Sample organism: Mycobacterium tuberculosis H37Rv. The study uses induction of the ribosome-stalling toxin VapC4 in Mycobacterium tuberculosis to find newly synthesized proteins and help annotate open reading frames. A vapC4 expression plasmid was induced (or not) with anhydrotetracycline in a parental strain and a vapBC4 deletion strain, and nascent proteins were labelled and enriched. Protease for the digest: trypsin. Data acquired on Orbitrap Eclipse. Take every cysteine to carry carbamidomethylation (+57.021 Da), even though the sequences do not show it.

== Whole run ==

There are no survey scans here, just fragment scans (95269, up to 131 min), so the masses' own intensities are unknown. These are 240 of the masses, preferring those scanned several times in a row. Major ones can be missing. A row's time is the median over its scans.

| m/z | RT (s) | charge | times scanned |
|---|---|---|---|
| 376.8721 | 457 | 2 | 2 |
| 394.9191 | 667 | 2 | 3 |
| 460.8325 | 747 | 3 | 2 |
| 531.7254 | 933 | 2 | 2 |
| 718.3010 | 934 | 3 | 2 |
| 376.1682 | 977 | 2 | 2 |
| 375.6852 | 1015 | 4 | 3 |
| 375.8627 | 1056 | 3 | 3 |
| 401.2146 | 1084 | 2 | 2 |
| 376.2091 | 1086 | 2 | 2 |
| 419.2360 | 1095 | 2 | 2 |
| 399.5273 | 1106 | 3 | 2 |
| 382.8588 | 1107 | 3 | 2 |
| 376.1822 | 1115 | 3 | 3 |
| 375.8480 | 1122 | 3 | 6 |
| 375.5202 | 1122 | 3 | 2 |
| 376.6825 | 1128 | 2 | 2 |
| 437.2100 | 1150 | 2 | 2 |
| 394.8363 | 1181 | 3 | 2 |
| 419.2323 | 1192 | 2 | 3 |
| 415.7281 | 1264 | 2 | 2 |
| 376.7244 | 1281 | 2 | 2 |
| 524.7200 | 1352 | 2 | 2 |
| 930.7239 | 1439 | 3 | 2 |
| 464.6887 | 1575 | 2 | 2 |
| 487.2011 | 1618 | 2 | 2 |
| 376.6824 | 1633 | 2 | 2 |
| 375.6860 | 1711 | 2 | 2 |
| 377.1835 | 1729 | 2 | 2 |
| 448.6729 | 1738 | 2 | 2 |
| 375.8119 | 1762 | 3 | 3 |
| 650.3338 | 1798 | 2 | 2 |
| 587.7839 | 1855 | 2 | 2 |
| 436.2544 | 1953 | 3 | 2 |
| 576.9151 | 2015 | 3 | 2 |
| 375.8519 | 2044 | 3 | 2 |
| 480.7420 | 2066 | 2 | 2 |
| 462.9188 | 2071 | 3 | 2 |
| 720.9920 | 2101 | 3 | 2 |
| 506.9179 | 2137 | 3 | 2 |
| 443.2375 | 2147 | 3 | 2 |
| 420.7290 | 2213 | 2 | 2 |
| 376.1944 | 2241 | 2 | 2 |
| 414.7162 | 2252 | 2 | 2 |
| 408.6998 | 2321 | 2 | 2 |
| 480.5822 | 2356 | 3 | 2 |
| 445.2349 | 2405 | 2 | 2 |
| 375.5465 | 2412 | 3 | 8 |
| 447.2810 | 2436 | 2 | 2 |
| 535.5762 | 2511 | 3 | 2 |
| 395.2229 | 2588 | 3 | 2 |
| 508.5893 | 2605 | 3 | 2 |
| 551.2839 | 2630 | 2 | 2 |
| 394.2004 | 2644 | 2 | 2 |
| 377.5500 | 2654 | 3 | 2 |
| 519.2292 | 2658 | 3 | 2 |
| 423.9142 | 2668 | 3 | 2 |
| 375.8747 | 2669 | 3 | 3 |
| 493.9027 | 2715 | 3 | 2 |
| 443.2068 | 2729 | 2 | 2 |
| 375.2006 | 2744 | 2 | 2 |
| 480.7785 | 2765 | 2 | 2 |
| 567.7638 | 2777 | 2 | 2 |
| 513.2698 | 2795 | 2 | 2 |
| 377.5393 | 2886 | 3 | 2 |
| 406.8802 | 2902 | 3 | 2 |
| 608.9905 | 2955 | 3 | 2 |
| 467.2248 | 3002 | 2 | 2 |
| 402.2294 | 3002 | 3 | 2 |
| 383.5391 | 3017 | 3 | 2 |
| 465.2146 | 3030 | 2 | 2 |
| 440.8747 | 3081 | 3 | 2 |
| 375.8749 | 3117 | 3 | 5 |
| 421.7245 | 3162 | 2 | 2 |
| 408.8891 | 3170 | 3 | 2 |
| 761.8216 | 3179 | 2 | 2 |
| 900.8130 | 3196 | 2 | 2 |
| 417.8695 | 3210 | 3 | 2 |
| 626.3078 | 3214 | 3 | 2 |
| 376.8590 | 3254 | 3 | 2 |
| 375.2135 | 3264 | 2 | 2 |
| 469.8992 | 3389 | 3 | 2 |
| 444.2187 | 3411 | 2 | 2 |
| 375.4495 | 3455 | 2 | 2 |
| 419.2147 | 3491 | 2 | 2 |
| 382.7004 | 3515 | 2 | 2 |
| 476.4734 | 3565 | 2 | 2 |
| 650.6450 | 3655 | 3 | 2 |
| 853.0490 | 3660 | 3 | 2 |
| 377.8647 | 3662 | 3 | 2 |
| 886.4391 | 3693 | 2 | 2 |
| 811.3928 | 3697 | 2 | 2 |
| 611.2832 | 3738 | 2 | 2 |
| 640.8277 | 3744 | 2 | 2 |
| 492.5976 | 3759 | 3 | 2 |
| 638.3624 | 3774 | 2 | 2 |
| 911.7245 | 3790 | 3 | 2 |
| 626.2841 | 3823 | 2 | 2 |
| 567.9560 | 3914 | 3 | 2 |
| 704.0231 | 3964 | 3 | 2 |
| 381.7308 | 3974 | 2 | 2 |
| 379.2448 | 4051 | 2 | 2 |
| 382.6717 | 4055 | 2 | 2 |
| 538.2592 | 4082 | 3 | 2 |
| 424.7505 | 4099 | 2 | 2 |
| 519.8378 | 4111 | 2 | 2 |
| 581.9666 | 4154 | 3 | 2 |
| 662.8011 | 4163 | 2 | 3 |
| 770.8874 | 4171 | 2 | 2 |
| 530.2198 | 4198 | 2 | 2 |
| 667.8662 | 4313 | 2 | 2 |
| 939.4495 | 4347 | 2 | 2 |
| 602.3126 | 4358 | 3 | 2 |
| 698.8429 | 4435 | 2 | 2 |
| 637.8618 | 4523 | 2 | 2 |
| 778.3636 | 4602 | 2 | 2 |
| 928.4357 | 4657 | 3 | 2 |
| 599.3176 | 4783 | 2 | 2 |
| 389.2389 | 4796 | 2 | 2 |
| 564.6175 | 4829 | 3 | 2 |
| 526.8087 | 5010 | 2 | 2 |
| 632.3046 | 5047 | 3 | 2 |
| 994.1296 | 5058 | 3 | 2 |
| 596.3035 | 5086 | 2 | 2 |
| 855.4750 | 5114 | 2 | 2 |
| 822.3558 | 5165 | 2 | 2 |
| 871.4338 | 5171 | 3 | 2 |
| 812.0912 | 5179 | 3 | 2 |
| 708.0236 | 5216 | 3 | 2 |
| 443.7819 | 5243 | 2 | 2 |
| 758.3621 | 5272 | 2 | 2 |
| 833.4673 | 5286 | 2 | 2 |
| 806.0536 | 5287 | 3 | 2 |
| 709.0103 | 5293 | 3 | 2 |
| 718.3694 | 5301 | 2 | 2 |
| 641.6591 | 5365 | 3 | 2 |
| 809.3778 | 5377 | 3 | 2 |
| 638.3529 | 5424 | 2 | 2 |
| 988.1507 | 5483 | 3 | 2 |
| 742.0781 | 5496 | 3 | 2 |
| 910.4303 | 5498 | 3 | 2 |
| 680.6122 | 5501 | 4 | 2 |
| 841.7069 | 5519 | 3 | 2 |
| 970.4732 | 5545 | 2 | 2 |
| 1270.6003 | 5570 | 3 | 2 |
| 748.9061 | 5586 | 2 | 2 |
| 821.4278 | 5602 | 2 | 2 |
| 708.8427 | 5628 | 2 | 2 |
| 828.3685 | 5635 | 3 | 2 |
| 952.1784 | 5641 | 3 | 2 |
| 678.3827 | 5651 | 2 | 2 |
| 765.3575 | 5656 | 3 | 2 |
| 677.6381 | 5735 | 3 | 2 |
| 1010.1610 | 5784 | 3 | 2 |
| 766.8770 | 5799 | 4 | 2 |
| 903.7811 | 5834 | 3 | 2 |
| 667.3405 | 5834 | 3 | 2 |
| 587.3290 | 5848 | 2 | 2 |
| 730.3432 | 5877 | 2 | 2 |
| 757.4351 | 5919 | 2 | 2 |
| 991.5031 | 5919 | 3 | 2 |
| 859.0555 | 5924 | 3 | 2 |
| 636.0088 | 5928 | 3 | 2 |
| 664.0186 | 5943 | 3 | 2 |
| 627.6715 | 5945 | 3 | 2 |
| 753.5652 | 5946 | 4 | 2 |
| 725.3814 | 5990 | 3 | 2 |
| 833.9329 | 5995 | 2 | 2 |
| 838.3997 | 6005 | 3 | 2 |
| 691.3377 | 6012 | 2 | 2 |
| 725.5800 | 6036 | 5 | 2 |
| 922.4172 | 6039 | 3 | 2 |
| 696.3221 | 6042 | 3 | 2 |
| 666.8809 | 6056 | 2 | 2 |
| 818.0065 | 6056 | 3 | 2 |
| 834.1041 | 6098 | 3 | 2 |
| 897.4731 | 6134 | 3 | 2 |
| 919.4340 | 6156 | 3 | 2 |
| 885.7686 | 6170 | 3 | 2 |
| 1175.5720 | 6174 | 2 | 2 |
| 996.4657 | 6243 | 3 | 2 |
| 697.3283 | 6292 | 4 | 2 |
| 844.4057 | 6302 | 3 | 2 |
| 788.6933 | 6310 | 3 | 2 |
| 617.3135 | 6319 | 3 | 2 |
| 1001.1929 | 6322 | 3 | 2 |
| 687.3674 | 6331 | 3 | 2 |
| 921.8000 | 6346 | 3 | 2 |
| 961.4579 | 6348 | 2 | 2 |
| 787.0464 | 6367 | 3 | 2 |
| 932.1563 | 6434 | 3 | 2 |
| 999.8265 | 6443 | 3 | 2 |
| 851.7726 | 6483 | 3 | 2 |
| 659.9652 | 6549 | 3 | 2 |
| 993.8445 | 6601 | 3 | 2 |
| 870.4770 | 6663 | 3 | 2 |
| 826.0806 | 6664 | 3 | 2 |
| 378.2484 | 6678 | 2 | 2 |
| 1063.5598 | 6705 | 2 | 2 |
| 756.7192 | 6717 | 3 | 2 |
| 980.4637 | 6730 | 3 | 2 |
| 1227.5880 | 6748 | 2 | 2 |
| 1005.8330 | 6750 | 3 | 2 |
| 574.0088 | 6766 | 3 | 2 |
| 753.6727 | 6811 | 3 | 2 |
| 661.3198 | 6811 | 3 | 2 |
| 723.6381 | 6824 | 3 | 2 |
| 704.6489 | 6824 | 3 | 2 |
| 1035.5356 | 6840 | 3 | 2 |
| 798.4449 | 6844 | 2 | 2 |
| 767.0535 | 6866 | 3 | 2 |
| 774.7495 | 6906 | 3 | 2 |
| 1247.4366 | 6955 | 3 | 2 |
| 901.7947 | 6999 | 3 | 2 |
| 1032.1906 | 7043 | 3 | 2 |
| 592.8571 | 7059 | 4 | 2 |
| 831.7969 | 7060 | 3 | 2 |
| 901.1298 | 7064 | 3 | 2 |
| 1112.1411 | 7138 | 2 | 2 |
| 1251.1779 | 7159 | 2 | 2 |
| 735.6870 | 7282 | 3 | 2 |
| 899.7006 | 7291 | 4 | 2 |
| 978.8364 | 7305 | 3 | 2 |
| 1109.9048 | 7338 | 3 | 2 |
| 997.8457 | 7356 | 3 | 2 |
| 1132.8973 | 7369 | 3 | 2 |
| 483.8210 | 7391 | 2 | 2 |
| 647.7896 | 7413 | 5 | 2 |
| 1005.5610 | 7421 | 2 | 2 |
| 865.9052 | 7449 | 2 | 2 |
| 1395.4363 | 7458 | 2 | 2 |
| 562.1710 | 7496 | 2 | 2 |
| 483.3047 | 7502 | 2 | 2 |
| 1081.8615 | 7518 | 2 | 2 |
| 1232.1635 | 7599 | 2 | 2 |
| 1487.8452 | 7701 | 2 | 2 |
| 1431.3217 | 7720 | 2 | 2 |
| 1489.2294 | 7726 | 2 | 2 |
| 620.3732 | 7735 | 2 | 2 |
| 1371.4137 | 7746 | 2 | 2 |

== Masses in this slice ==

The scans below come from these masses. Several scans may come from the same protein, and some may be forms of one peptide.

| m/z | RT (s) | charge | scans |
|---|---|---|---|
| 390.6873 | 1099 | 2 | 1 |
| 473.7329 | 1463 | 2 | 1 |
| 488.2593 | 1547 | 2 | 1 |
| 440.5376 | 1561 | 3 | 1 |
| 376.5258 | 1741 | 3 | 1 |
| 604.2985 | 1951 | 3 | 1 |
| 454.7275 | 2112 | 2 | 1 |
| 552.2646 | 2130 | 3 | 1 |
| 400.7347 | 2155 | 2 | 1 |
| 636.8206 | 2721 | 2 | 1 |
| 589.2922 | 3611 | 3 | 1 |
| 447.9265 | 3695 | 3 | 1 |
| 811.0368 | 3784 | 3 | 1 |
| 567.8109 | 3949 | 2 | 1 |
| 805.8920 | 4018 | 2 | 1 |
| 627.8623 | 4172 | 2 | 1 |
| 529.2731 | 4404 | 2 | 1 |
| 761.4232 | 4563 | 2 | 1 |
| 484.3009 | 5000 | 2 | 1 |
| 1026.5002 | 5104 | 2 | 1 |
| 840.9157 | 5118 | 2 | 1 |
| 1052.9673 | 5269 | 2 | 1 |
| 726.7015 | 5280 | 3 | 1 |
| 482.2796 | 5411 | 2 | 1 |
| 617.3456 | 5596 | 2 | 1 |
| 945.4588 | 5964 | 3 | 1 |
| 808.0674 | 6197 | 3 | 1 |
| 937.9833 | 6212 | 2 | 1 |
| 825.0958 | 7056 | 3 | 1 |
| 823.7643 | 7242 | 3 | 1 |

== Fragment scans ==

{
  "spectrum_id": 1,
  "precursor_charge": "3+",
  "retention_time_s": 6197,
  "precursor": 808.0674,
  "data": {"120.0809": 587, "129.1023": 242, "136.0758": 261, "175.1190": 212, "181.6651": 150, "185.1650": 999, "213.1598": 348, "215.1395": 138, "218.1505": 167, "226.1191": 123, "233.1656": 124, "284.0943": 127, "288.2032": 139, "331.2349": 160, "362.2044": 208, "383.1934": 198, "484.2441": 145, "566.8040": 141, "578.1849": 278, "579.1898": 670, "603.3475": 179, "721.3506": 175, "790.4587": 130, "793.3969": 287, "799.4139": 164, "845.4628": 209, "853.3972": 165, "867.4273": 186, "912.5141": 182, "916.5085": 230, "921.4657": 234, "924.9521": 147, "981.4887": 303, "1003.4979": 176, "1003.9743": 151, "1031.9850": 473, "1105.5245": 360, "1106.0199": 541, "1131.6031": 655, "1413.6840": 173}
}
Identified fragments: 120.08 -> imm F; 129.10 -> y_1-18; 136.08 -> imm Y; 185.17 -> a_2; 213.16 -> b_2; 218.15 -> y_2; 331.23 -> y_3; 721.35 -> y_6-17; 793.40 -> y_14(2+); 853.40 -> y_7; 981.49 -> y_8; 1031.99 -> y_19(2+); 1105.52 -> y_20(2+); 1106.02 -> y_20(2+) isotope; 1413.68 -> y_12
Likeliest peptide: VLFGGTDFATGEFVKDEYDLAK [probable, 90%]
From: Medium/long-chain-fatty-acid--CoA/3-oxocholest-4-en-26-oate--CoA ligase (fadD19, P9WQ51)

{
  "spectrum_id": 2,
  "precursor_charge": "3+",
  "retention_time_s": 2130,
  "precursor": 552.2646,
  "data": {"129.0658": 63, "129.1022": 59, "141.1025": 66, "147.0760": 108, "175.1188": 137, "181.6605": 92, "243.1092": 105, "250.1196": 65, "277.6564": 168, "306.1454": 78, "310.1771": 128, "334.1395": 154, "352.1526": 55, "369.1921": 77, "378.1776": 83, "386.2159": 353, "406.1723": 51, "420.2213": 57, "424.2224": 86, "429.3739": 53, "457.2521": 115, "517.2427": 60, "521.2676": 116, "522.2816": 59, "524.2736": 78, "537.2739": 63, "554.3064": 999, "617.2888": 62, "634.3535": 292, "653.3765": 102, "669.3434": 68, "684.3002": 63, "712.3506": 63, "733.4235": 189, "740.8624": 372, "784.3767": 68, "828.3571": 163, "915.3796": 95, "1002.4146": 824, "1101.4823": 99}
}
Identified fragments: 147.08 -> a_2; 175.12 -> y_1; 277.66 -> y_5(2+); 369.19 -> y_3-17; 386.22 -> y_3; 457.25 -> y_4; 537.27 -> y_5-17; 554.31 -> y_5; 653.38 -> y_6; 712.35 -> y_13(2+); 740.86 -> y_14(2+); 784.38 -> y_15(2+); 1002.41 -> b_10; 1101.48 -> b_11
Likeliest peptide: SSGSARPDEDVPAPNR [secure, 99%]
From: HTH-type transcriptional activator FasR (fasR, O05858)

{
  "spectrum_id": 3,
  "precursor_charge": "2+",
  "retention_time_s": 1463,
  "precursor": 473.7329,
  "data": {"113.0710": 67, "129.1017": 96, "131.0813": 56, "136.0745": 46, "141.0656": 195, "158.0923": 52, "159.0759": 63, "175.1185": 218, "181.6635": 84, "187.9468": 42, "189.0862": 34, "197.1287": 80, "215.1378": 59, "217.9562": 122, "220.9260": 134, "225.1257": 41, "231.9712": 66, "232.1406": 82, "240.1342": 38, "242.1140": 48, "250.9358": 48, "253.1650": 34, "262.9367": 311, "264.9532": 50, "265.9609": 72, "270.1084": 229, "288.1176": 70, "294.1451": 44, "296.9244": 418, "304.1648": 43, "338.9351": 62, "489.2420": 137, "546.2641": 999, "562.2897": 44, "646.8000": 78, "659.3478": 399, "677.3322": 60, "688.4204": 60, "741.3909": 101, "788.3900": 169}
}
Identified fragments: 131.08 -> a_2; 141.07 -> b_2-18; 158.09 -> y_1-17; 159.08 -> b_2; 175.12 -> y_1; 270.11 -> b_3-18; 288.12 -> b_3; 304.16 -> y_2; 489.24 -> y_4; 546.26 -> y_5; 659.35 -> y_6; 788.39 -> y_7
Likeliest peptide: GTELGGQER [secure, 99%]
From: Probable conserved transmembrane protein (Rv3645, I6X7Z3)

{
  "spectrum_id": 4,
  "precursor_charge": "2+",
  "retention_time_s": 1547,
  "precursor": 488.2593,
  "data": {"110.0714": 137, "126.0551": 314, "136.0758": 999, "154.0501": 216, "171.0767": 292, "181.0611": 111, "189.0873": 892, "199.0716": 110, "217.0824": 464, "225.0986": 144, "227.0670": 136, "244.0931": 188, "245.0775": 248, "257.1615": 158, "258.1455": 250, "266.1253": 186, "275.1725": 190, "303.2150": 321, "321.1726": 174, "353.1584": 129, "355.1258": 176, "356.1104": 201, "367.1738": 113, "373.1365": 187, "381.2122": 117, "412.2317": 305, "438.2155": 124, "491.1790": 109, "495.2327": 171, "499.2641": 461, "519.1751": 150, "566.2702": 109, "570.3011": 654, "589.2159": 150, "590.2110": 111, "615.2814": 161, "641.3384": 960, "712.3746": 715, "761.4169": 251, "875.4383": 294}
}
Identified fragments: 257.16 -> y_4-18(2+); 303.22 -> y_2; 381.21 -> y_6(2+); 761.42 -> y_6
Likeliest peptide: VDTEIDKR [probable, 90%]
From: Transaldolase (tal, P9WG33)
Another precursor seems to contribute: SEQDEYAAASHQK, 3+, precursor 488.55. Ions: 217.08 -> b_2; 275.17 -> y_2; 412.23 -> y_3; 499.26 -> y_4; 570.30 -> y_5; 641.34 -> y_6; 712.37 -> y_7; 875.44 -> y_8

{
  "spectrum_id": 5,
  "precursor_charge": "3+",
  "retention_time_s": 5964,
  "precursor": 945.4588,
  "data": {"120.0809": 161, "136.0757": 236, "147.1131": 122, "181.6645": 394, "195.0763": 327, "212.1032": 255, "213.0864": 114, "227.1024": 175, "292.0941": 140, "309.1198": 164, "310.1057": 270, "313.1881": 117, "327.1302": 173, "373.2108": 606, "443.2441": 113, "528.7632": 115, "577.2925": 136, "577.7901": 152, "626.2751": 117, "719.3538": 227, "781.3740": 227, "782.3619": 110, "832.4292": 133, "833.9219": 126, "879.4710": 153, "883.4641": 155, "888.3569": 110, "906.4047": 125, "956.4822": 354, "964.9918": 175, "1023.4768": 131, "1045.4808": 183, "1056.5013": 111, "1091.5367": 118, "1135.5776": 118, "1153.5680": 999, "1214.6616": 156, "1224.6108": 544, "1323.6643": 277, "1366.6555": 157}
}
Identified fragments: 136.08 -> imm Y; 147.11 -> y_1; 195.08 -> b_2-17; 212.10 -> b_2; 213.09 -> internal-PD; 227.10 -> internal-PE; 309.12 -> b_3-18; 310.11 -> b_3-17; 327.13 -> b_3; 373.21 -> y_3; 528.76 -> y_9(2+); 577.29 -> y_10(2+); 577.79 -> y_10(2+) isotope; 833.92 -> y_15(2+); 883.46 -> y_16(2+); 888.36 -> b_8-18; 956.48 -> y_17-17(2+); 964.99 -> y_17(2+); 1056.50 -> y_9; 1135.58 -> y_10-18; 1153.57 -> y_10; 1224.61 -> y_11; 1323.66 -> y_12
Likeliest peptide: NPDYSDTLYVTELVAPHTVNTMPEK [probable, 90%]
From: Transaldolase (tal, P9WG33)

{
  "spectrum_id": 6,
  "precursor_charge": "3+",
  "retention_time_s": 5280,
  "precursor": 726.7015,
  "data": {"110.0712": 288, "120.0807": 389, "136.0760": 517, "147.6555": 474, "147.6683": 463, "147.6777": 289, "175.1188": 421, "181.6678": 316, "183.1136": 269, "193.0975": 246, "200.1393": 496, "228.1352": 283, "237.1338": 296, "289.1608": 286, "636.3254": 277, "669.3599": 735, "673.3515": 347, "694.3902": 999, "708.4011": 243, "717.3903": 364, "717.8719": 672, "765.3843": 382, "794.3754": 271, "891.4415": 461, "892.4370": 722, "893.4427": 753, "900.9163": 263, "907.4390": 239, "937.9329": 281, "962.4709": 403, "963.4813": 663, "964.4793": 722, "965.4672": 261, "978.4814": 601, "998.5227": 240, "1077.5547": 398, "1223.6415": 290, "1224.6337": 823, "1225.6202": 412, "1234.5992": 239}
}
Identified fragments: 110.07 -> imm H; 175.12 -> y_1; 237.13 -> b_2; 289.16 -> y_2; 636.33 -> b_12(2+); 907.44 -> y_8; 962.47 -> y_18-18(2+); 978.48 -> y_9
Likeliest peptide: HVENLVSGVHQALSTTTDNR [probable, 90%]
From: HTH-type transcriptional activator FasR (fasR, O05858)

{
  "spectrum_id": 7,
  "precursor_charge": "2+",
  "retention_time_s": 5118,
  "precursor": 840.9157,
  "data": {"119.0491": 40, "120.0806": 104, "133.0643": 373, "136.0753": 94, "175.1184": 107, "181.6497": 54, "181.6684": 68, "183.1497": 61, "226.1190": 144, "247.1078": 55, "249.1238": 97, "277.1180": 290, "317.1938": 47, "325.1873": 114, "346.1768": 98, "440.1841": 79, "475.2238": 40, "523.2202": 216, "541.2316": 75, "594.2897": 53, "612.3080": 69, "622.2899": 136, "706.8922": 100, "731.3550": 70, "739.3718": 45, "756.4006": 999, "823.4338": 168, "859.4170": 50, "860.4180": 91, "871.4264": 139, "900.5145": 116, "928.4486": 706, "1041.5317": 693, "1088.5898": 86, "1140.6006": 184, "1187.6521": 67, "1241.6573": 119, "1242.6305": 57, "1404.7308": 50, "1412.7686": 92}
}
Identified fragments: 120.08 -> imm F; 136.08 -> imm Y; 175.12 -> y_1; 249.12 -> a_2; 277.12 -> b_2; 317.19 -> y_3; 440.18 -> b_3; 523.22 -> b_4-18; 541.23 -> b_4; 622.29 -> b_5-18; 739.37 -> y_7-17; 756.40 -> y_7; 871.43 -> y_8; 928.45 -> y_9; 1041.53 -> y_10; 1140.60 -> y_11; 1241.66 -> y_12
Likeliest peptide: FEYTVIGDPVNEAAR [secure, 99%]
From: Probable conserved transmembrane protein (Rv3645, I6X7Z3)

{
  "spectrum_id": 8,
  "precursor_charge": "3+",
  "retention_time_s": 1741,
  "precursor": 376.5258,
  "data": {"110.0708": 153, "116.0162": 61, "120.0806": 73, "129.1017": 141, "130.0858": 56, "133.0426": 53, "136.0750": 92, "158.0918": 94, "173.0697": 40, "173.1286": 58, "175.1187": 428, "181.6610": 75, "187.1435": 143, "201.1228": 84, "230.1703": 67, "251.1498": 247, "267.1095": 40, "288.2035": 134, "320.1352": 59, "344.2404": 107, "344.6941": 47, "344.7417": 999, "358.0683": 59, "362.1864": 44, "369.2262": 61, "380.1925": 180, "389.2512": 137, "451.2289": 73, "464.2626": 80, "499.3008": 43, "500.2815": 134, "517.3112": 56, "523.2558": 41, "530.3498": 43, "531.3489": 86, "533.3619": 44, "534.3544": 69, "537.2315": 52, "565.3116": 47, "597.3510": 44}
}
Identified fragments: 110.07 -> imm H; 133.04 -> imm C(cam); 158.09 -> y_1-17; 175.12 -> y_1; 251.15 -> b_2; 288.20 -> y_2; 362.19 -> b_3-18; 380.19 -> b_3; 389.25 -> y_3; 451.23 -> b_4; 499.30 -> y_4-18; 500.28 -> y_4-17; 517.31 -> y_4
Likeliest peptide: LHEACQTLR [secure, 99%]
From: Probable endoribonuclease MazF2 (mazF2, P9WII1)

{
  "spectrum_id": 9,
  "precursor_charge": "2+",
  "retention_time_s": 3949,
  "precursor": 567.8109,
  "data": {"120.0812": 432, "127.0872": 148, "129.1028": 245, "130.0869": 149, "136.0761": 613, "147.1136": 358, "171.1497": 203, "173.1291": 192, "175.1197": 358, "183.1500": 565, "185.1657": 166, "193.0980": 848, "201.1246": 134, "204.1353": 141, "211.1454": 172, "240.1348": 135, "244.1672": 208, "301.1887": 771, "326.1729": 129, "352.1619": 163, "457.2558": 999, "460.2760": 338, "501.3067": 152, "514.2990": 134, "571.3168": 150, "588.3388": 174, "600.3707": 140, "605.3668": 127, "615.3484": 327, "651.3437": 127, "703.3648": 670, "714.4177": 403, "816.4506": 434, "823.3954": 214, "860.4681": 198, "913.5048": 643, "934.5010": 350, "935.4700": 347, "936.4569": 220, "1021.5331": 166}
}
Identified fragments: 136.08 -> imm Y; 173.13 -> a_2; 175.12 -> y_1; 201.12 -> b_2; 240.13 -> b_3-18; 514.30 -> y_4; 615.35 -> y_5; 714.42 -> y_6; 934.50 -> y_8; 1021.53 -> y_9
Likeliest peptide: LSGYVTPELR [secure, 99%]
From: Uncharacterized protein Rv1128c (Rv1128c, P9WM57) (or a close relative)

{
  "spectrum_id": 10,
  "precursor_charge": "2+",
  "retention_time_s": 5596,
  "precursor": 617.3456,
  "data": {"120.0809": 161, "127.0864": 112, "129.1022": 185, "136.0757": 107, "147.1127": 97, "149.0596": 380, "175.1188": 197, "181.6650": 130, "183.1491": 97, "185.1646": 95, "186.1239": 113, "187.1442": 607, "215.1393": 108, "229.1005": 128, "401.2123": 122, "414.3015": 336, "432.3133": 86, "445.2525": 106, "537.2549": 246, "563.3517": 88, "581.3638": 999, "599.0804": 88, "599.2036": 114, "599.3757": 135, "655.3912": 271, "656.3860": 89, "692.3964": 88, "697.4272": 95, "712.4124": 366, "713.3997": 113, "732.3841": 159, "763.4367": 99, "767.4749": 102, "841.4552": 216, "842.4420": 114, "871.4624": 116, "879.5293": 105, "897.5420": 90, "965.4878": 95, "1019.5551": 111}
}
Identified fragments: 129.10 -> y_1-18; 147.11 -> y_1; 187.14 -> a_2; 215.14 -> b_2; 692.40 -> y_5; 763.44 -> y_6; 1019.56 -> y_8
Likeliest peptide: TIQQAIELW(kyn)K [outside chance, 35%]
From: Transaldolase (tal, P9WG33), if the peptide is right

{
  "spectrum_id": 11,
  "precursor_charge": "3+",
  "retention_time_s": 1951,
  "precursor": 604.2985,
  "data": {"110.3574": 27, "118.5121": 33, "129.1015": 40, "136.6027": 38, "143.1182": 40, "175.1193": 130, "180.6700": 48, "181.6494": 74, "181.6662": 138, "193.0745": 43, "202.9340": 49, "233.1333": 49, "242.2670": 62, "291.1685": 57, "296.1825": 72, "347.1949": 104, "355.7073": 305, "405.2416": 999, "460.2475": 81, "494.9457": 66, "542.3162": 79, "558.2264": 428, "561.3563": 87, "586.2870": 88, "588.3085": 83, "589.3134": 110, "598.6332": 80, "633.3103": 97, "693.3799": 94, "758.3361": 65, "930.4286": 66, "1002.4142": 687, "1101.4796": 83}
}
Compared with scan 2, this peptide measures about 156.10 Da heavier. Recurring here: scan 2's b_10, b_11 and y_1. Shifted by that mass, divided by the ion's charge: that scan's y_3 to 542.32 (y_4 here), y_5(2+) to 355.71 (y_6(2+) here).
Identified fragments: 175.12 -> y_1; 347.19 -> y_6-17(2+); 355.71 -> y_6(2+); 405.24 -> y_7(2+); 542.32 -> y_4; 633.31 -> y_11(2+); 693.38 -> y_6-17; 1002.41 -> b_10; 1101.48 -> b_11
Likeliest peptide: SSGSARPDEDVPAPNRR [probable, 90%]
From: HTH-type transcriptional activator FasR (fasR, O05858)

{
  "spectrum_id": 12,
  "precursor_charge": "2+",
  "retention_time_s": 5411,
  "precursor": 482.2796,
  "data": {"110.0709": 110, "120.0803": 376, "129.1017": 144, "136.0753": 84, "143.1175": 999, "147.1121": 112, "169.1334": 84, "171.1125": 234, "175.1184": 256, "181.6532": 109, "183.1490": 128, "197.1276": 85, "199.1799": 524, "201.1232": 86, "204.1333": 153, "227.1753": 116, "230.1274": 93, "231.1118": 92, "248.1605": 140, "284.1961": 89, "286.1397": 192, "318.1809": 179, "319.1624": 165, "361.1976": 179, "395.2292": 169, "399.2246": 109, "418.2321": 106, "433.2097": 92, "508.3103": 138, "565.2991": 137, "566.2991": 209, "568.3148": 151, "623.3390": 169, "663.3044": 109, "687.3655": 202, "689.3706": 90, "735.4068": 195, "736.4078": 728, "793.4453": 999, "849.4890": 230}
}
Identified fragments: 120.08 -> imm F; 129.10 -> y_1-18; 143.12 -> a_2; 147.11 -> y_1; 171.11 -> b_2; 248.16 -> y_2; 286.14 -> internal-GLD; 395.23 -> y_3; 399.22 -> internal-GLDL; 508.31 -> y_4; 623.34 -> y_5; 793.45 -> y_7
Likeliest peptide: AVGLDLFTK [secure, 99%]
From: Putative S-adenosyl-L-methionine-dependent methyltransferase Rv1729c (Rv1729c, P9WFH9)
Another precursor seems to contribute: ILGIFVDGK, 2+, precursor 481.29. Ions: 204.13 -> y_2; 227.18 -> b_2; 284.20 -> b_3; 319.16 -> y_3; 418.23 -> y_4; 565.30 -> y_5; 735.41 -> y_7

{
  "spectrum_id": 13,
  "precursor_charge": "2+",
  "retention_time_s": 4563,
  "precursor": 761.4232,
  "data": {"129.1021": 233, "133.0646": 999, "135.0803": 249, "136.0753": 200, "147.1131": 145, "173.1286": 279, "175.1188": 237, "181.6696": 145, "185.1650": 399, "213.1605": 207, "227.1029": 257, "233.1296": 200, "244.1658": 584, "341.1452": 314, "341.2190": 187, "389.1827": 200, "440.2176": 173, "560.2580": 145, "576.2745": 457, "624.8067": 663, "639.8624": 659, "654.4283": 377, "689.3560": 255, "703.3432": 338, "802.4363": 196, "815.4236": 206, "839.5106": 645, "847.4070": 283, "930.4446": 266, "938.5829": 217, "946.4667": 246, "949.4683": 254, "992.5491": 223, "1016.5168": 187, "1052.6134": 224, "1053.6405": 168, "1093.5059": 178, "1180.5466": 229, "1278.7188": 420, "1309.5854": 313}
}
Identified fragments: 175.12 -> y_1; 341.15 -> internal-PEN; 440.22 -> internal-VPEN; 639.86 -> y_12(2+); 654.43 -> y_6; 839.51 -> y_8; 938.58 -> y_9; 1052.61 -> y_10; 1278.72 -> y_12
Likeliest peptide: SGVPENVNAPGVILR [probable, 90%]
From: Probable conserved transmembrane protein (Rv3645, I6X7Z3)

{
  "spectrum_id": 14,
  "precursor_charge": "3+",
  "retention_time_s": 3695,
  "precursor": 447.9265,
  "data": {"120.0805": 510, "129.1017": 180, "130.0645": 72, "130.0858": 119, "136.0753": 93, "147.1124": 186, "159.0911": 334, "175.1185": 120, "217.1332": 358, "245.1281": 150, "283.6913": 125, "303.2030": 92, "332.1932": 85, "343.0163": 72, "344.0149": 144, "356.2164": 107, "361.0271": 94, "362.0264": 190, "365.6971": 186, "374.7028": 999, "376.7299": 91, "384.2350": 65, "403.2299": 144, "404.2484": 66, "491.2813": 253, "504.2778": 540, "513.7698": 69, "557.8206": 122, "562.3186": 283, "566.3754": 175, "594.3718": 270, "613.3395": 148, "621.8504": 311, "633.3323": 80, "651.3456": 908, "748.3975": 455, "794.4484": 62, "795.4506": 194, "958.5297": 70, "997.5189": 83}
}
Identified fragments: 129.10 -> y_1-18; 130.09 -> y_1-17; 147.11 -> y_1; 159.09 -> imm W; 303.20 -> y_3; 365.70 -> y_7-18(2+); 374.70 -> y_7(2+); 384.24 -> b_3; 404.25 -> y_4; 491.28 -> y_5; 557.82 -> y_10(2+); 562.32 -> y_6; 566.38 -> a_5; 594.37 -> b_5; 613.34 -> y_11-17(2+); 621.85 -> y_11(2+); 748.40 -> y_7; 958.53 -> y_9
Likeliest peptide: VQRPLWASTGVK [secure, 99%]
From: Transaldolase (tal, P9WG33)
Another precursor seems to contribute: FPFTANAK, 2+, precursor 448.24. Ions: 245.13 -> b_2; 332.19 -> y_3; 403.23 -> y_4; 504.28 -> y_5; 651.35 -> y_6

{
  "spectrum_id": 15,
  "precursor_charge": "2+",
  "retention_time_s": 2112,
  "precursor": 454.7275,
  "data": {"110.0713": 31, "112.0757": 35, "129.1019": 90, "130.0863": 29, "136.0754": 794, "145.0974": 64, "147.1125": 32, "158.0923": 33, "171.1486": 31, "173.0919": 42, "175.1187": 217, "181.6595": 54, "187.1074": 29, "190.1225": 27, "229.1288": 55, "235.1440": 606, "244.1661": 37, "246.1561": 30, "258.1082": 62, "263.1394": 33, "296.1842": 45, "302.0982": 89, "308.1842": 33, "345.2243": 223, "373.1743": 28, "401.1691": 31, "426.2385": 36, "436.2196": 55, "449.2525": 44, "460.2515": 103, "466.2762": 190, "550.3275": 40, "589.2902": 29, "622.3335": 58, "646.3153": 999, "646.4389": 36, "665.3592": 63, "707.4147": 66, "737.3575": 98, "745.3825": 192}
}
Identified fragments: 136.08 -> imm Y; 158.09 -> y_1-17; 175.12 -> y_1; 229.13 -> y_2-17; 235.14 -> a_2; 246.16 -> y_2; 263.14 -> b_2; 302.10 -> internal-GED; 345.22 -> y_3; 401.17 -> internal-VGED; 460.25 -> y_4; 589.29 -> y_5; 646.32 -> y_6; 745.38 -> y_7
Likeliest peptide: YVGEDVAR [secure, 99%]
From: Probable conserved transmembrane protein (Rv3645, I6X7Z3)

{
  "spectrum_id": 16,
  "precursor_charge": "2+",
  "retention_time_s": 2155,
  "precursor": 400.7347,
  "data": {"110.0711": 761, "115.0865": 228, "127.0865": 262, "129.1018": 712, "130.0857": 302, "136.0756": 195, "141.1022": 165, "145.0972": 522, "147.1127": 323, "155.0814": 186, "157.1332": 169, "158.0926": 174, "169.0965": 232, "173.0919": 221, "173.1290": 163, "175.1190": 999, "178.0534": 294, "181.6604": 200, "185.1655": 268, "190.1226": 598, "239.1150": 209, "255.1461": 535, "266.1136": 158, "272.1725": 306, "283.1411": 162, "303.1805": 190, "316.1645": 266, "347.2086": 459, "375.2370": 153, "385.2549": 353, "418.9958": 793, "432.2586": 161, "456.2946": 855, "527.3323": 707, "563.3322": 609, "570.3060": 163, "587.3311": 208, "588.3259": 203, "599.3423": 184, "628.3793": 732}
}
Identified fragments: 145.10 -> a_2; 155.08 -> b_2-18; 158.09 -> y_1-17; 173.09 -> b_2; 175.12 -> y_1; 255.15 -> y_2-17; 272.17 -> y_2; 385.25 -> y_3; 456.29 -> y_4; 527.33 -> y_5; 628.38 -> y_6
Likeliest peptide: ATTAALPR [secure, 99%]
From: Probable conserved transmembrane protein (Rv3645, I6X7Z3)

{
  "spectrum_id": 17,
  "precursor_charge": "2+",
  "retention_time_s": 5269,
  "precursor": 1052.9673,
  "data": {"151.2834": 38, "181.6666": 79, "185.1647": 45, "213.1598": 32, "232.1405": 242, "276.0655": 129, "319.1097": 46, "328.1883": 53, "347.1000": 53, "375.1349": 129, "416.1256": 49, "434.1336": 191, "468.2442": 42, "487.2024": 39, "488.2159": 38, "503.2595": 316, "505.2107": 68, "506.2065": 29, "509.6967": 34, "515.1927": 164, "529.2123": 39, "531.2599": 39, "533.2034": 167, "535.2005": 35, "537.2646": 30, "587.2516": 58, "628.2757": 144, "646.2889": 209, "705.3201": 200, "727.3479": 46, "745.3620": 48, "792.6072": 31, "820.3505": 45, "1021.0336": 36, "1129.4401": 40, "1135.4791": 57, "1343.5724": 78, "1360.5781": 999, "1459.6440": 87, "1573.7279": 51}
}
Identified fragments: 185.16 -> internal-VL-28; 213.16 -> internal-VL; 232.14 -> y_2; 276.07 -> internal-CD; 319.11 -> b_3; 328.19 -> internal-DVL; 375.13 -> internal-CDV; 416.13 -> b_4-18; 434.13 -> b_4; 488.22 -> internal-CDVL; 503.26 -> y_5; 505.21 -> a_5; 515.19 -> b_5-18; 533.20 -> b_5; 628.28 -> b_6-18; 646.29 -> b_6; 705.32 -> y_7; 727.35 -> b_7-18; 745.36 -> b_7; 820.35 -> y_8; 1135.48 -> y_10; 1343.57 -> y_12-17; 1360.58 -> y_12; 1459.64 -> y_13
Likeliest peptide: SACDVLVPQWEDSDGVDGR [secure, 99%]
From: Transaldolase (tal, P9WG33)

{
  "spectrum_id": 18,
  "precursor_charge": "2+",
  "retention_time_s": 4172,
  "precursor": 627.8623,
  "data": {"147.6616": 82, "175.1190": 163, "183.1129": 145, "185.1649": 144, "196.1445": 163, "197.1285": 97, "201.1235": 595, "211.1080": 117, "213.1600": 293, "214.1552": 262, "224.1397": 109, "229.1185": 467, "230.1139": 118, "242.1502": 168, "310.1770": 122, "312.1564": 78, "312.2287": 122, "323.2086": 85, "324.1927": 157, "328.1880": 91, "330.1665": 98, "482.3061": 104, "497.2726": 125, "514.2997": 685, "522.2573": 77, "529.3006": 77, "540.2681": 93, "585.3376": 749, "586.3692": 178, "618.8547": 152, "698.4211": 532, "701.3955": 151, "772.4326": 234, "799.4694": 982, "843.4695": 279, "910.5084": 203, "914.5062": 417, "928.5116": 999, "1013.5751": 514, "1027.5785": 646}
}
Identified fragments: 175.12 -> y_1; 214.16 -> a_2; 224.14 -> b_2-18; 242.15 -> b_2; 323.21 -> b_3-18; 324.19 -> b_3-17; 586.37 -> y_5; 618.85 -> parent-18(2+); 701.40 -> y_6; 772.43 -> y_7; 843.47 -> y_8; 910.51 -> b_9; 914.51 -> y_9; 1013.58 -> y_10
Likeliest peptide: QIVAAADLQAVR [secure, 99%]
From: Putative lipoprotein LppJ (lppJ, P9WK77)
Another precursor seems to contribute: EVVETLAPIER, 2+, precursor 628.35. Ions: 229.12 -> b_2; 328.19 -> b_3; 514.30 -> y_4; 585.34 -> y_5; 698.42 -> y_6; 799.47 -> y_7; 928.51 -> y_8; 1027.58 -> y_9

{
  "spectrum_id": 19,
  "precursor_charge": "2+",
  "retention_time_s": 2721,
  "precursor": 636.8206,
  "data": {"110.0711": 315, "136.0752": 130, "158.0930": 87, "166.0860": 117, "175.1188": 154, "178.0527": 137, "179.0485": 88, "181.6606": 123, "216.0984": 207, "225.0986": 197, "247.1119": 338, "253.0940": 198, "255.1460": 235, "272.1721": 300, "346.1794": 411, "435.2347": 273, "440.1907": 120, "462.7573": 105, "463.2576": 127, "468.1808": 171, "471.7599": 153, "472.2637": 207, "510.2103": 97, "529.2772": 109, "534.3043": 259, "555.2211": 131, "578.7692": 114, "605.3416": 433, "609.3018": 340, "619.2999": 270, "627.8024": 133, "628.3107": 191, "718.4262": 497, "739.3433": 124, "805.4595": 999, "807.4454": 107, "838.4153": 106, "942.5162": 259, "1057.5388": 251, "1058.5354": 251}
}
Identified fragments: 110.07 -> imm H; 136.08 -> imm Y; 158.09 -> y_1-17; 175.12 -> y_1; 216.10 -> b_2; 225.10 -> internal-HS; 253.09 -> internal-DH; 255.15 -> y_2-17; 272.17 -> y_2; 435.23 -> y_3; 440.19 -> a_4; 462.76 -> y_8-18(2+); 468.18 -> b_4; 471.76 -> y_8(2+); 529.28 -> y_9(2+); 534.30 -> y_4; 555.22 -> b_5; 605.34 -> y_5; 628.31 -> parent-17(2+); 718.43 -> y_6; 739.34 -> b_7; 805.46 -> y_7; 838.42 -> b_8; 942.52 -> y_8; 1057.54 -> y_9; 1058.54 -> y_9 isotope
Likeliest peptide: SQDHSLAVYPR [secure, 99%]
From: Transcriptional regulator MraZ (mraZ, P9WJN9)

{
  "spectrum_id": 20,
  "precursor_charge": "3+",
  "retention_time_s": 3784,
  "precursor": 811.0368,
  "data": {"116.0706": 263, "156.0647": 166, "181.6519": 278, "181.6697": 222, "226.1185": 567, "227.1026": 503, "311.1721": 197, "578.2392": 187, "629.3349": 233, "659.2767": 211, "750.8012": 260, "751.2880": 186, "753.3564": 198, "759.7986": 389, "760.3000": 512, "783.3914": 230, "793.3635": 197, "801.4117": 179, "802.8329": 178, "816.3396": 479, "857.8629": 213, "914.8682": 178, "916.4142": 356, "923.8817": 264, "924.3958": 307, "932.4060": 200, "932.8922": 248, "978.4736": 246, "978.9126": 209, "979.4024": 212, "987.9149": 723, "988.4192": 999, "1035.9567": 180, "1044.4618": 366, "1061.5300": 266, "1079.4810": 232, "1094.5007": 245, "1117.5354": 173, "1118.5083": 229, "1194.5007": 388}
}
Identified fragments: 116.07 -> y_1; 226.12 -> y_2-18; 227.10 -> y_2-17; 750.80 -> b_13-18(2+); 751.29 -> b_13-17(2+); 759.80 -> b_13(2+); 760.30 -> b_13(2+) isotope; 816.34 -> b_14(2+); 857.86 -> b_15-18(2+); 914.87 -> b_16-18(2+); 923.88 -> b_16(2+); 978.91 -> b_17-18(2+); 979.40 -> b_17-17(2+); 987.91 -> b_17(2+); 988.42 -> b_17(2+) isotope; 1035.96 -> b_18-17(2+); 1044.46 -> b_18(2+)
Likeliest peptide: NTTDHHHDDETTNITNQLVQP at M+1 [probable, 90%]
From: Putative lipoprotein LppJ (lppJ, P9WK77)

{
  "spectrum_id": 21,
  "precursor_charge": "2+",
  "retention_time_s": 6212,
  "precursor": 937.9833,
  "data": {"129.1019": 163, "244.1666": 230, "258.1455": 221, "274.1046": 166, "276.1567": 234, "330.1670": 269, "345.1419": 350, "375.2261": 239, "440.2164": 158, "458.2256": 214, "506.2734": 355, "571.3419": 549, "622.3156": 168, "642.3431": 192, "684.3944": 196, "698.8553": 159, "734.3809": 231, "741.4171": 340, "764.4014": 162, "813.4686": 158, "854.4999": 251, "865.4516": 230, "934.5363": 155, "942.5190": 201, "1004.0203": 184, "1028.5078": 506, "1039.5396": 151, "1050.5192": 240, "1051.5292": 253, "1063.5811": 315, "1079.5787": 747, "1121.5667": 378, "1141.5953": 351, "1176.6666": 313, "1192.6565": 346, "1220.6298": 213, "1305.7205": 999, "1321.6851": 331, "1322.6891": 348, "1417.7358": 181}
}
Identified fragments: 129.10 -> y_1-18; 244.17 -> y_2; 274.10 -> b_3; 345.14 -> b_4; 440.22 -> b_5-18; 458.23 -> b_5; 734.38 -> b_7; 764.40 -> y_8; 865.45 -> y_9; 1028.51 -> y_10; 1141.60 -> y_11; 1417.74 -> y_13
Likeliest peptide: SADAIYLLYTGGTTGFPK [probable, 90%]
From: Medium/long-chain-fatty-acid--CoA/3-oxocholest-4-en-26-oate--CoA ligase (fadD19, P9WQ51)
Another precursor seems to contribute: LTDLQLLHELEPVVEK, 2+, precursor 938.53. Ions: 276.16 -> y_2; 330.17 -> b_3; 375.23 -> y_3; 684.39 -> b_6; 934.54 -> b_8; 942.52 -> y_8; 1063.58 -> b_9; 1079.58 -> y_9; 1176.67 -> b_10; 1192.66 -> y_10

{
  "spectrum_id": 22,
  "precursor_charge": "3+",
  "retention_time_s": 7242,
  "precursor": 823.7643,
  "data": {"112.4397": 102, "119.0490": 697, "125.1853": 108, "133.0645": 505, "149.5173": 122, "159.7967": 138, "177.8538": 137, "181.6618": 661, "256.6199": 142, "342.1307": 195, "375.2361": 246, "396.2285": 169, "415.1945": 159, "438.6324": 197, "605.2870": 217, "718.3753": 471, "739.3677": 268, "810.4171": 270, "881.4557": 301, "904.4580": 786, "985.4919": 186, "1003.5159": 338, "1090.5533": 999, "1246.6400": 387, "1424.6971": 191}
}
Identified fragments: 375.24 -> y_3; 415.19 -> b_4; 605.29 -> y_5; 718.38 -> y_6; 739.37 -> b_7; 810.42 -> b_8; 881.46 -> b_9; 904.46 -> y_7; 985.49 -> y_8-18; 1003.52 -> y_8; 1090.55 -> y_9; 1246.64 -> y_11
Likeliest peptide: TAQNPNLAALSAAGVSVWLDDLSR [probable, 90%]
From: Transaldolase (tal, P9WG33)

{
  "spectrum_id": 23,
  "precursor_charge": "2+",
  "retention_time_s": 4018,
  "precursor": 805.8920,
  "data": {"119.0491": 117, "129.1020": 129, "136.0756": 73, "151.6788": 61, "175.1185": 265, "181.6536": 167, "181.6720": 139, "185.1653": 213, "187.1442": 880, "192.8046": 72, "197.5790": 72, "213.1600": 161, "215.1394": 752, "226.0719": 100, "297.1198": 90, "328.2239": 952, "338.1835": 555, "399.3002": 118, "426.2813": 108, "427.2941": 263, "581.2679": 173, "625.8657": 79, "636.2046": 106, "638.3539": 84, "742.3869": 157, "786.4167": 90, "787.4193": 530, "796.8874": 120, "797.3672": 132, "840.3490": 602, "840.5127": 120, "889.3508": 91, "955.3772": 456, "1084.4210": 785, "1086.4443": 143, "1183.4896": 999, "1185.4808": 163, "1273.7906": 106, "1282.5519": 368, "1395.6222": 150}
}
Identified fragments: 136.08 -> imm Y; 175.12 -> y_1; 185.17 -> internal-LV-28; 187.14 -> a_2; 213.16 -> internal-LV; 215.14 -> b_2; 328.22 -> b_3; 338.18 -> y_2; 399.30 -> a_4; 427.29 -> b_4; 581.27 -> y_4; 840.35 -> y_7; 955.38 -> y_8; 1084.42 -> y_9; 1183.49 -> y_10; 1282.55 -> y_11
Likeliest peptide: TILVVEDGSDQDYR at M+1 [secure, 99%]
From: Medium/long-chain-fatty-acid--CoA/3-oxocholest-4-en-26-oate--CoA ligase (fadD19, P9WQ51)

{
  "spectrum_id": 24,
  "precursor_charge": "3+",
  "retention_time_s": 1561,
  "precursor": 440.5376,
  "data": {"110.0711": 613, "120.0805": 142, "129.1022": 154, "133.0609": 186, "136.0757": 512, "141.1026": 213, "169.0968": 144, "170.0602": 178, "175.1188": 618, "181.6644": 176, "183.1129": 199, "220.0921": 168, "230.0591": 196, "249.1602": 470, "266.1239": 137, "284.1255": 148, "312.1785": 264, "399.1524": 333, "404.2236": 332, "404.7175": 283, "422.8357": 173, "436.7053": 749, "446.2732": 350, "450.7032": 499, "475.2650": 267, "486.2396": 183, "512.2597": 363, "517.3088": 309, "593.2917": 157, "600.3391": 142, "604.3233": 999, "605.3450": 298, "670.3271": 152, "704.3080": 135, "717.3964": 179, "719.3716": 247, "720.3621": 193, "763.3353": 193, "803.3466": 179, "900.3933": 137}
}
Identified fragments: 110.07 -> imm H; 133.06 -> y_2; 141.10 -> a_2; 169.10 -> b_2; 220.09 -> y_3; 266.12 -> internal-HAG; 284.13 -> b_3; 399.15 -> b_4; 450.70 -> b_9(2+); 763.34 -> b_8; 900.39 -> b_9
Likeliest peptide: PADDVHAGHVTSGG [secure, 99%]
From: Medium/long-chain-fatty-acid--CoA/3-oxocholest-4-en-26-oate--CoA ligase (fadD19, P9WQ51)

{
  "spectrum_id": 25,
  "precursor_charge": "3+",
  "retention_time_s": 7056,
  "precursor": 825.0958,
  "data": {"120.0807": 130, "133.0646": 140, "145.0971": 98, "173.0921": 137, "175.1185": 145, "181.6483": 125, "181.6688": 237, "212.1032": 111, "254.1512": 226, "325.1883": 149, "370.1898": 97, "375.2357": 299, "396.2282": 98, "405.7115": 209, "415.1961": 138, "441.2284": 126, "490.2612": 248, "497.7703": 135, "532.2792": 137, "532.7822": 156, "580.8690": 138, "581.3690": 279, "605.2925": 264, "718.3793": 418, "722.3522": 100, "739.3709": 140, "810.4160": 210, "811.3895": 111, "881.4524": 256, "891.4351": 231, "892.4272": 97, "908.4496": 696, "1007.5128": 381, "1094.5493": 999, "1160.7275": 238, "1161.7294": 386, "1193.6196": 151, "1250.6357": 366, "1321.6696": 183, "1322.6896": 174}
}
Compared with scan 22, the neutral mass is about 3.99 Da heavier. Recurring here: that scan's b_4, b_7, b_8, b_9, y_3, y_5 and y_6. Moved by the same mass: that scan's y_7 to 908.45, y_8 to 1007.51, y_9 to 1094.55, y_11 to 1250.64.
Identified fragments: 145.10 -> a_2; 173.09 -> b_2; 175.12 -> y_1; 212.10 -> internal-NP; 325.19 -> internal-PNL; 375.24 -> y_3; 415.20 -> b_4; 490.26 -> y_4; 605.29 -> y_5; 718.38 -> y_6; 722.35 -> b_7-17; 739.37 -> b_7; 810.42 -> b_8; 881.45 -> b_9; 891.44 -> y_7-17; 908.45 -> y_7; 1007.51 -> y_8; 1094.55 -> y_9; 1193.62 -> y_10; 1250.64 -> y_11; 1321.67 -> y_12
Likeliest peptide: TAQNPNLAALSAAGVSVW(kyn)LDDLSR [probable, 90%]
From: Transaldolase (tal, P9WG33)

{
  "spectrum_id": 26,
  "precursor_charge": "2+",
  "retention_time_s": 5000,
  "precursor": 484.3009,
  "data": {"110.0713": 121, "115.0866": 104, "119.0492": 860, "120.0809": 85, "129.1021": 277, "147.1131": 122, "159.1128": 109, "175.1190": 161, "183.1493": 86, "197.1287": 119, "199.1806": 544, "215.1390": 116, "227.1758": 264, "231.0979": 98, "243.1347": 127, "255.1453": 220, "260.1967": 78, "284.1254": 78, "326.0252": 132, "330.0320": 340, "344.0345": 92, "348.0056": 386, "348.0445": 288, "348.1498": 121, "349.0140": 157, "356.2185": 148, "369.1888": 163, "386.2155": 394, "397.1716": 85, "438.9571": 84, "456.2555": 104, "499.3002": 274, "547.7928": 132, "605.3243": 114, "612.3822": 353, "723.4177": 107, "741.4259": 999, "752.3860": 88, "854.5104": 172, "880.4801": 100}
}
Identified fragments: 175.12 -> y_1; 199.18 -> a_2; 215.14 -> internal-LE-28; 227.18 -> b_2; 243.13 -> internal-LE; 356.22 -> b_3; 369.19 -> y_3-17; 386.22 -> y_3; 499.30 -> y_4; 612.38 -> y_5; 723.42 -> y_6-18; 741.43 -> y_6; 854.51 -> y_7
Likeliest peptide: LLELLPNR [secure, 99%]
From: Medium/long-chain-fatty-acid--CoA/3-oxocholest-4-en-26-oate--CoA ligase (fadD19, P9WQ51)

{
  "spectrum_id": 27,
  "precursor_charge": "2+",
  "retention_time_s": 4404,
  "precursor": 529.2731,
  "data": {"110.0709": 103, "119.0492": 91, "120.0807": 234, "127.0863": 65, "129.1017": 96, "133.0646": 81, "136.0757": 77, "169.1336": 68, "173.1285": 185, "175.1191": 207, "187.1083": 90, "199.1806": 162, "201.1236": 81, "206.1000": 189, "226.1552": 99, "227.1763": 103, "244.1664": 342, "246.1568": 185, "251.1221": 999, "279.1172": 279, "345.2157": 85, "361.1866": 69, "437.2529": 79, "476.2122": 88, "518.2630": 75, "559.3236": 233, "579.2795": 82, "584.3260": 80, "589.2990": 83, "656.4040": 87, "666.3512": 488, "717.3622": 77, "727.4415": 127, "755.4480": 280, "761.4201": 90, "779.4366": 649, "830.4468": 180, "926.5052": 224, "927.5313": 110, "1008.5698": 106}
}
Identified fragments: 120.08 -> imm F; 129.10 -> y_1-18; 136.08 -> imm Y; 226.16 -> y_2-18; 244.17 -> y_2; 251.12 -> a_2; 279.12 -> b_2; 345.22 -> y_3; 666.35 -> y_6; 761.42 -> y_7-18; 779.44 -> y_7; 926.51 -> y_8
Likeliest peptide: MFLGTYTPK [secure, 99%]
From: Transcriptional regulator MraZ (mraZ, P9WJN9)

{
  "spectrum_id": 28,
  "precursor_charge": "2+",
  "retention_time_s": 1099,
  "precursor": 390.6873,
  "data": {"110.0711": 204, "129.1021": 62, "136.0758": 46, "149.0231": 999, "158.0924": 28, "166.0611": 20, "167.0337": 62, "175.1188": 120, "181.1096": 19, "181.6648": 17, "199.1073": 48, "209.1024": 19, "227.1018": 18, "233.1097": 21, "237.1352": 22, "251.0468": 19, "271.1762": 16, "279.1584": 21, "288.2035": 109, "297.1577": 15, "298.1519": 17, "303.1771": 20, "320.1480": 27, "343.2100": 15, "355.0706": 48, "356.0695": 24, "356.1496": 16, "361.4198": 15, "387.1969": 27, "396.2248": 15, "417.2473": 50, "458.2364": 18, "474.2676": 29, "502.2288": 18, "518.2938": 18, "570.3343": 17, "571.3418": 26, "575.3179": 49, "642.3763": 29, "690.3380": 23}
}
Identified fragments: none
Likeliest peptide: unknown

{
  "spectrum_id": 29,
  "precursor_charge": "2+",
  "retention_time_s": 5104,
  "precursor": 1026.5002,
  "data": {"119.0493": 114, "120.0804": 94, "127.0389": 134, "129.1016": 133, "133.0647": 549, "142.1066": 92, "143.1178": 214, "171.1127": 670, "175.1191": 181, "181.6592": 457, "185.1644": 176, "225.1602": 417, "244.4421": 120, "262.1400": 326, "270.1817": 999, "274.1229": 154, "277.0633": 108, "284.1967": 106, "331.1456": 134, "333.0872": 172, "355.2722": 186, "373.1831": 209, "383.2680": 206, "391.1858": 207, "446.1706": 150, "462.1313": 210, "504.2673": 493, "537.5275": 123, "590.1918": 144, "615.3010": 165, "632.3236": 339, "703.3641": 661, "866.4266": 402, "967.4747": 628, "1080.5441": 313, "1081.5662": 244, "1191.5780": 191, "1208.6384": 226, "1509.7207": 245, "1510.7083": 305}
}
Identified fragments: 129.10 -> y_1-18; 143.12 -> a_2; 171.11 -> b_2; 262.14 -> y_2; 270.18 -> b_3; 274.12 -> internal-IC; 284.20 -> internal-AVI; 331.15 -> internal-ICG; 333.09 -> internal-CGD; 355.27 -> a_4; 383.27 -> b_4; 391.19 -> y_3; 446.17 -> internal-ICGD; 462.13 -> internal-CGDE; 504.27 -> y_4; 615.30 -> y_5-17; 632.32 -> y_5; 703.36 -> y_6; 866.43 -> y_7; 967.47 -> y_8; 1080.54 -> y_9; 1191.58 -> y_10-17; 1509.72 -> y_13
Likeliest peptide: VAVICGDEQLTYAQLEDK [secure, 99%]
From: Medium/long-chain-fatty-acid--CoA/3-oxocholest-4-en-26-oate--CoA ligase (fadD19, P9WQ51)

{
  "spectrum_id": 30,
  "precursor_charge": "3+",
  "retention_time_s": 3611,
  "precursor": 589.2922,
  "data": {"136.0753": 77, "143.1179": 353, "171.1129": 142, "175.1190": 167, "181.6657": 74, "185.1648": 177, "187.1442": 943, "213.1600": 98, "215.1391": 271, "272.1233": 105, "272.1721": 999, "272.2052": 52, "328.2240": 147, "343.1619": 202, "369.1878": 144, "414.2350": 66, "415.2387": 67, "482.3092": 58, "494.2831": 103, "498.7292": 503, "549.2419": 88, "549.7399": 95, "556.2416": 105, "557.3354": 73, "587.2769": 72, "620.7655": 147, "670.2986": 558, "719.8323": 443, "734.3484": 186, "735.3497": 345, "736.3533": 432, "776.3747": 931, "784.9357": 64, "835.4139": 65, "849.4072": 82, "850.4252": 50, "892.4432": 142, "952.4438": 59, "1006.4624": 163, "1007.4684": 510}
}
Identified fragments: 136.08 -> imm Y; 175.12 -> y_1; 185.16 -> internal-LV-28; 187.14 -> a_2; 213.16 -> internal-LV; 215.14 -> b_2; 328.22 -> b_3; 369.19 -> y_5(2+); 494.28 -> y_3; 498.73 -> y_8(2+); 556.24 -> y_9(2+); 620.77 -> y_10(2+); 670.30 -> y_11(2+); 719.83 -> y_12(2+); 776.37 -> y_13(2+)
Likeliest peptide: TILVVEDGSDQDYRR [probable, 90%]
From: Medium/long-chain-fatty-acid--CoA/3-oxocholest-4-en-26-oate--CoA ligase (fadD19, P9WQ51)

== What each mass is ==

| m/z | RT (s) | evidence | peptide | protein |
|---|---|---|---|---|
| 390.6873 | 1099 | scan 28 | no label | - |
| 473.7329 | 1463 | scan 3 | GTELGGQER | Probable conserved transmembrane protein (I6X7Z3) |
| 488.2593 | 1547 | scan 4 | VDTEIDKR | tal |
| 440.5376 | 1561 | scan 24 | PADDVHAGHVTSGG | fadD19 |
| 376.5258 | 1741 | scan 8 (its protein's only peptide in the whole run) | LHEACQTLR | mazF2 (rests on one peptide) |
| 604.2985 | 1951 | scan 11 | SSGSARPDEDVPAPNRR | fasR |
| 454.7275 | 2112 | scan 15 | YVGEDVAR | Probable conserved transmembrane protein (I6X7Z3) |
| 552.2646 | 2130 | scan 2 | SSGSARPDEDVPAPNR | fasR |
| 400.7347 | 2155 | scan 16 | ATTAALPR | Probable conserved transmembrane protein (I6X7Z3) |
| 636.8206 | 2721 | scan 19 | SQDHSLAVYPR | mraZ |
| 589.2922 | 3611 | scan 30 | TILVVEDGSDQDYRR | fadD19 |
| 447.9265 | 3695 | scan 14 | VQRPLWASTGVK | tal |
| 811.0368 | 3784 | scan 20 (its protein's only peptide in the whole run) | NTTDHHHDDETTNITNQLVQP at M+1 | lppJ (rests on one peptide) |
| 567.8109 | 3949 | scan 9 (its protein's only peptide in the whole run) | LSGYVTPELR | Rv1128c (or a close relative) (rests on one peptide) |
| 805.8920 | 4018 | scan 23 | TILVVEDGSDQDYR at M+1 | fadD19 |
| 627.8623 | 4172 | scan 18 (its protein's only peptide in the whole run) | QIVAAADLQAVR | lppJ (rests on one peptide) |
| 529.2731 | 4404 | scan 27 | MFLGTYTPK | mraZ |
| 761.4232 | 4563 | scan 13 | SGVPENVNAPGVILR | Probable conserved transmembrane protein (I6X7Z3) |
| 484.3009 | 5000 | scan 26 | LLELLPNR | fadD19 |
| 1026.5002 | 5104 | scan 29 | VAVICGDEQLTYAQLEDK | fadD19 |
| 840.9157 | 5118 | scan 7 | FEYTVIGDPVNEAAR | Probable conserved transmembrane protein (I6X7Z3) |
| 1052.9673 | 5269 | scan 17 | SACDVLVPQWEDSDGVDGR | tal |
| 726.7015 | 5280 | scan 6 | HVENLVSGVHQALSTTTDNR | fasR |
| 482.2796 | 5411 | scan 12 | AVGLDLFTK | Rv1729c |
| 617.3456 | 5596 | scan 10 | TIQQAIELW(kyn)K (only a guess) | tal, if the peptide is right |
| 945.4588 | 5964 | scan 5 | NPDYSDTLYVTELVAPHTVNTMPEK | tal |
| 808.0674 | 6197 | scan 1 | VLFGGTDFATGEFVKDEYDLAK | fadD19 |
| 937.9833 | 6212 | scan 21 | SADAIYLLYTGGTTGFPK | fadD19 |
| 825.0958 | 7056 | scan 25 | TAQNPNLAALSAAGVSVW(kyn)LDDLSR | tal |
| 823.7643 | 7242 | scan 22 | TAQNPNLAALSAAGVSVWLDDLSR | tal |

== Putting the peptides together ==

- Scans 1, 21, 23, 24, 26, 29 and 30: 7 peptides of Medium/long-chain-fatty-acid--CoA/3-oxocholest-4-en-26-oate--CoA ligase (fadD19, P9WQ51). These scans cover residues 22-39, 128-142, 165-182, 194-215, 317-324 and 535-548 of its 548 residues.
- Scans 2, 6 and 11: 3 peptides of HTH-type transcriptional activator FasR (fasR, O05858). These scans cover residues 15-31 and 94-113 of its 228 residues.
- Scans 3, 7, 13, 15 and 16: 5 peptides of Probable conserved transmembrane protein (Rv3645, I6X7Z3). These scans cover residues 22-29, 205-219, 338-345, 351-359 and 470-484 of its 549 residues.
- Scans 4, 5, 14, 17, 22 and 25: 5 peptides of Transaldolase (tal, P9WG33). These scans cover residues 2-25, 90-108, 210-217 and 265-301 of its 373 residues. Scan 10 may belong here too.
- Scans 18 and 20: 2 peptides of Putative lipoprotein LppJ (lppJ, P9WK77). These scans cover residues 67-78 and 167-187 of its 187 residues.
- Scans 19 and 27: 2 peptides of Transcriptional regulator MraZ (mraZ, P9WJN9). These scans cover residues 1-9 and 35-45 of its 143 residues.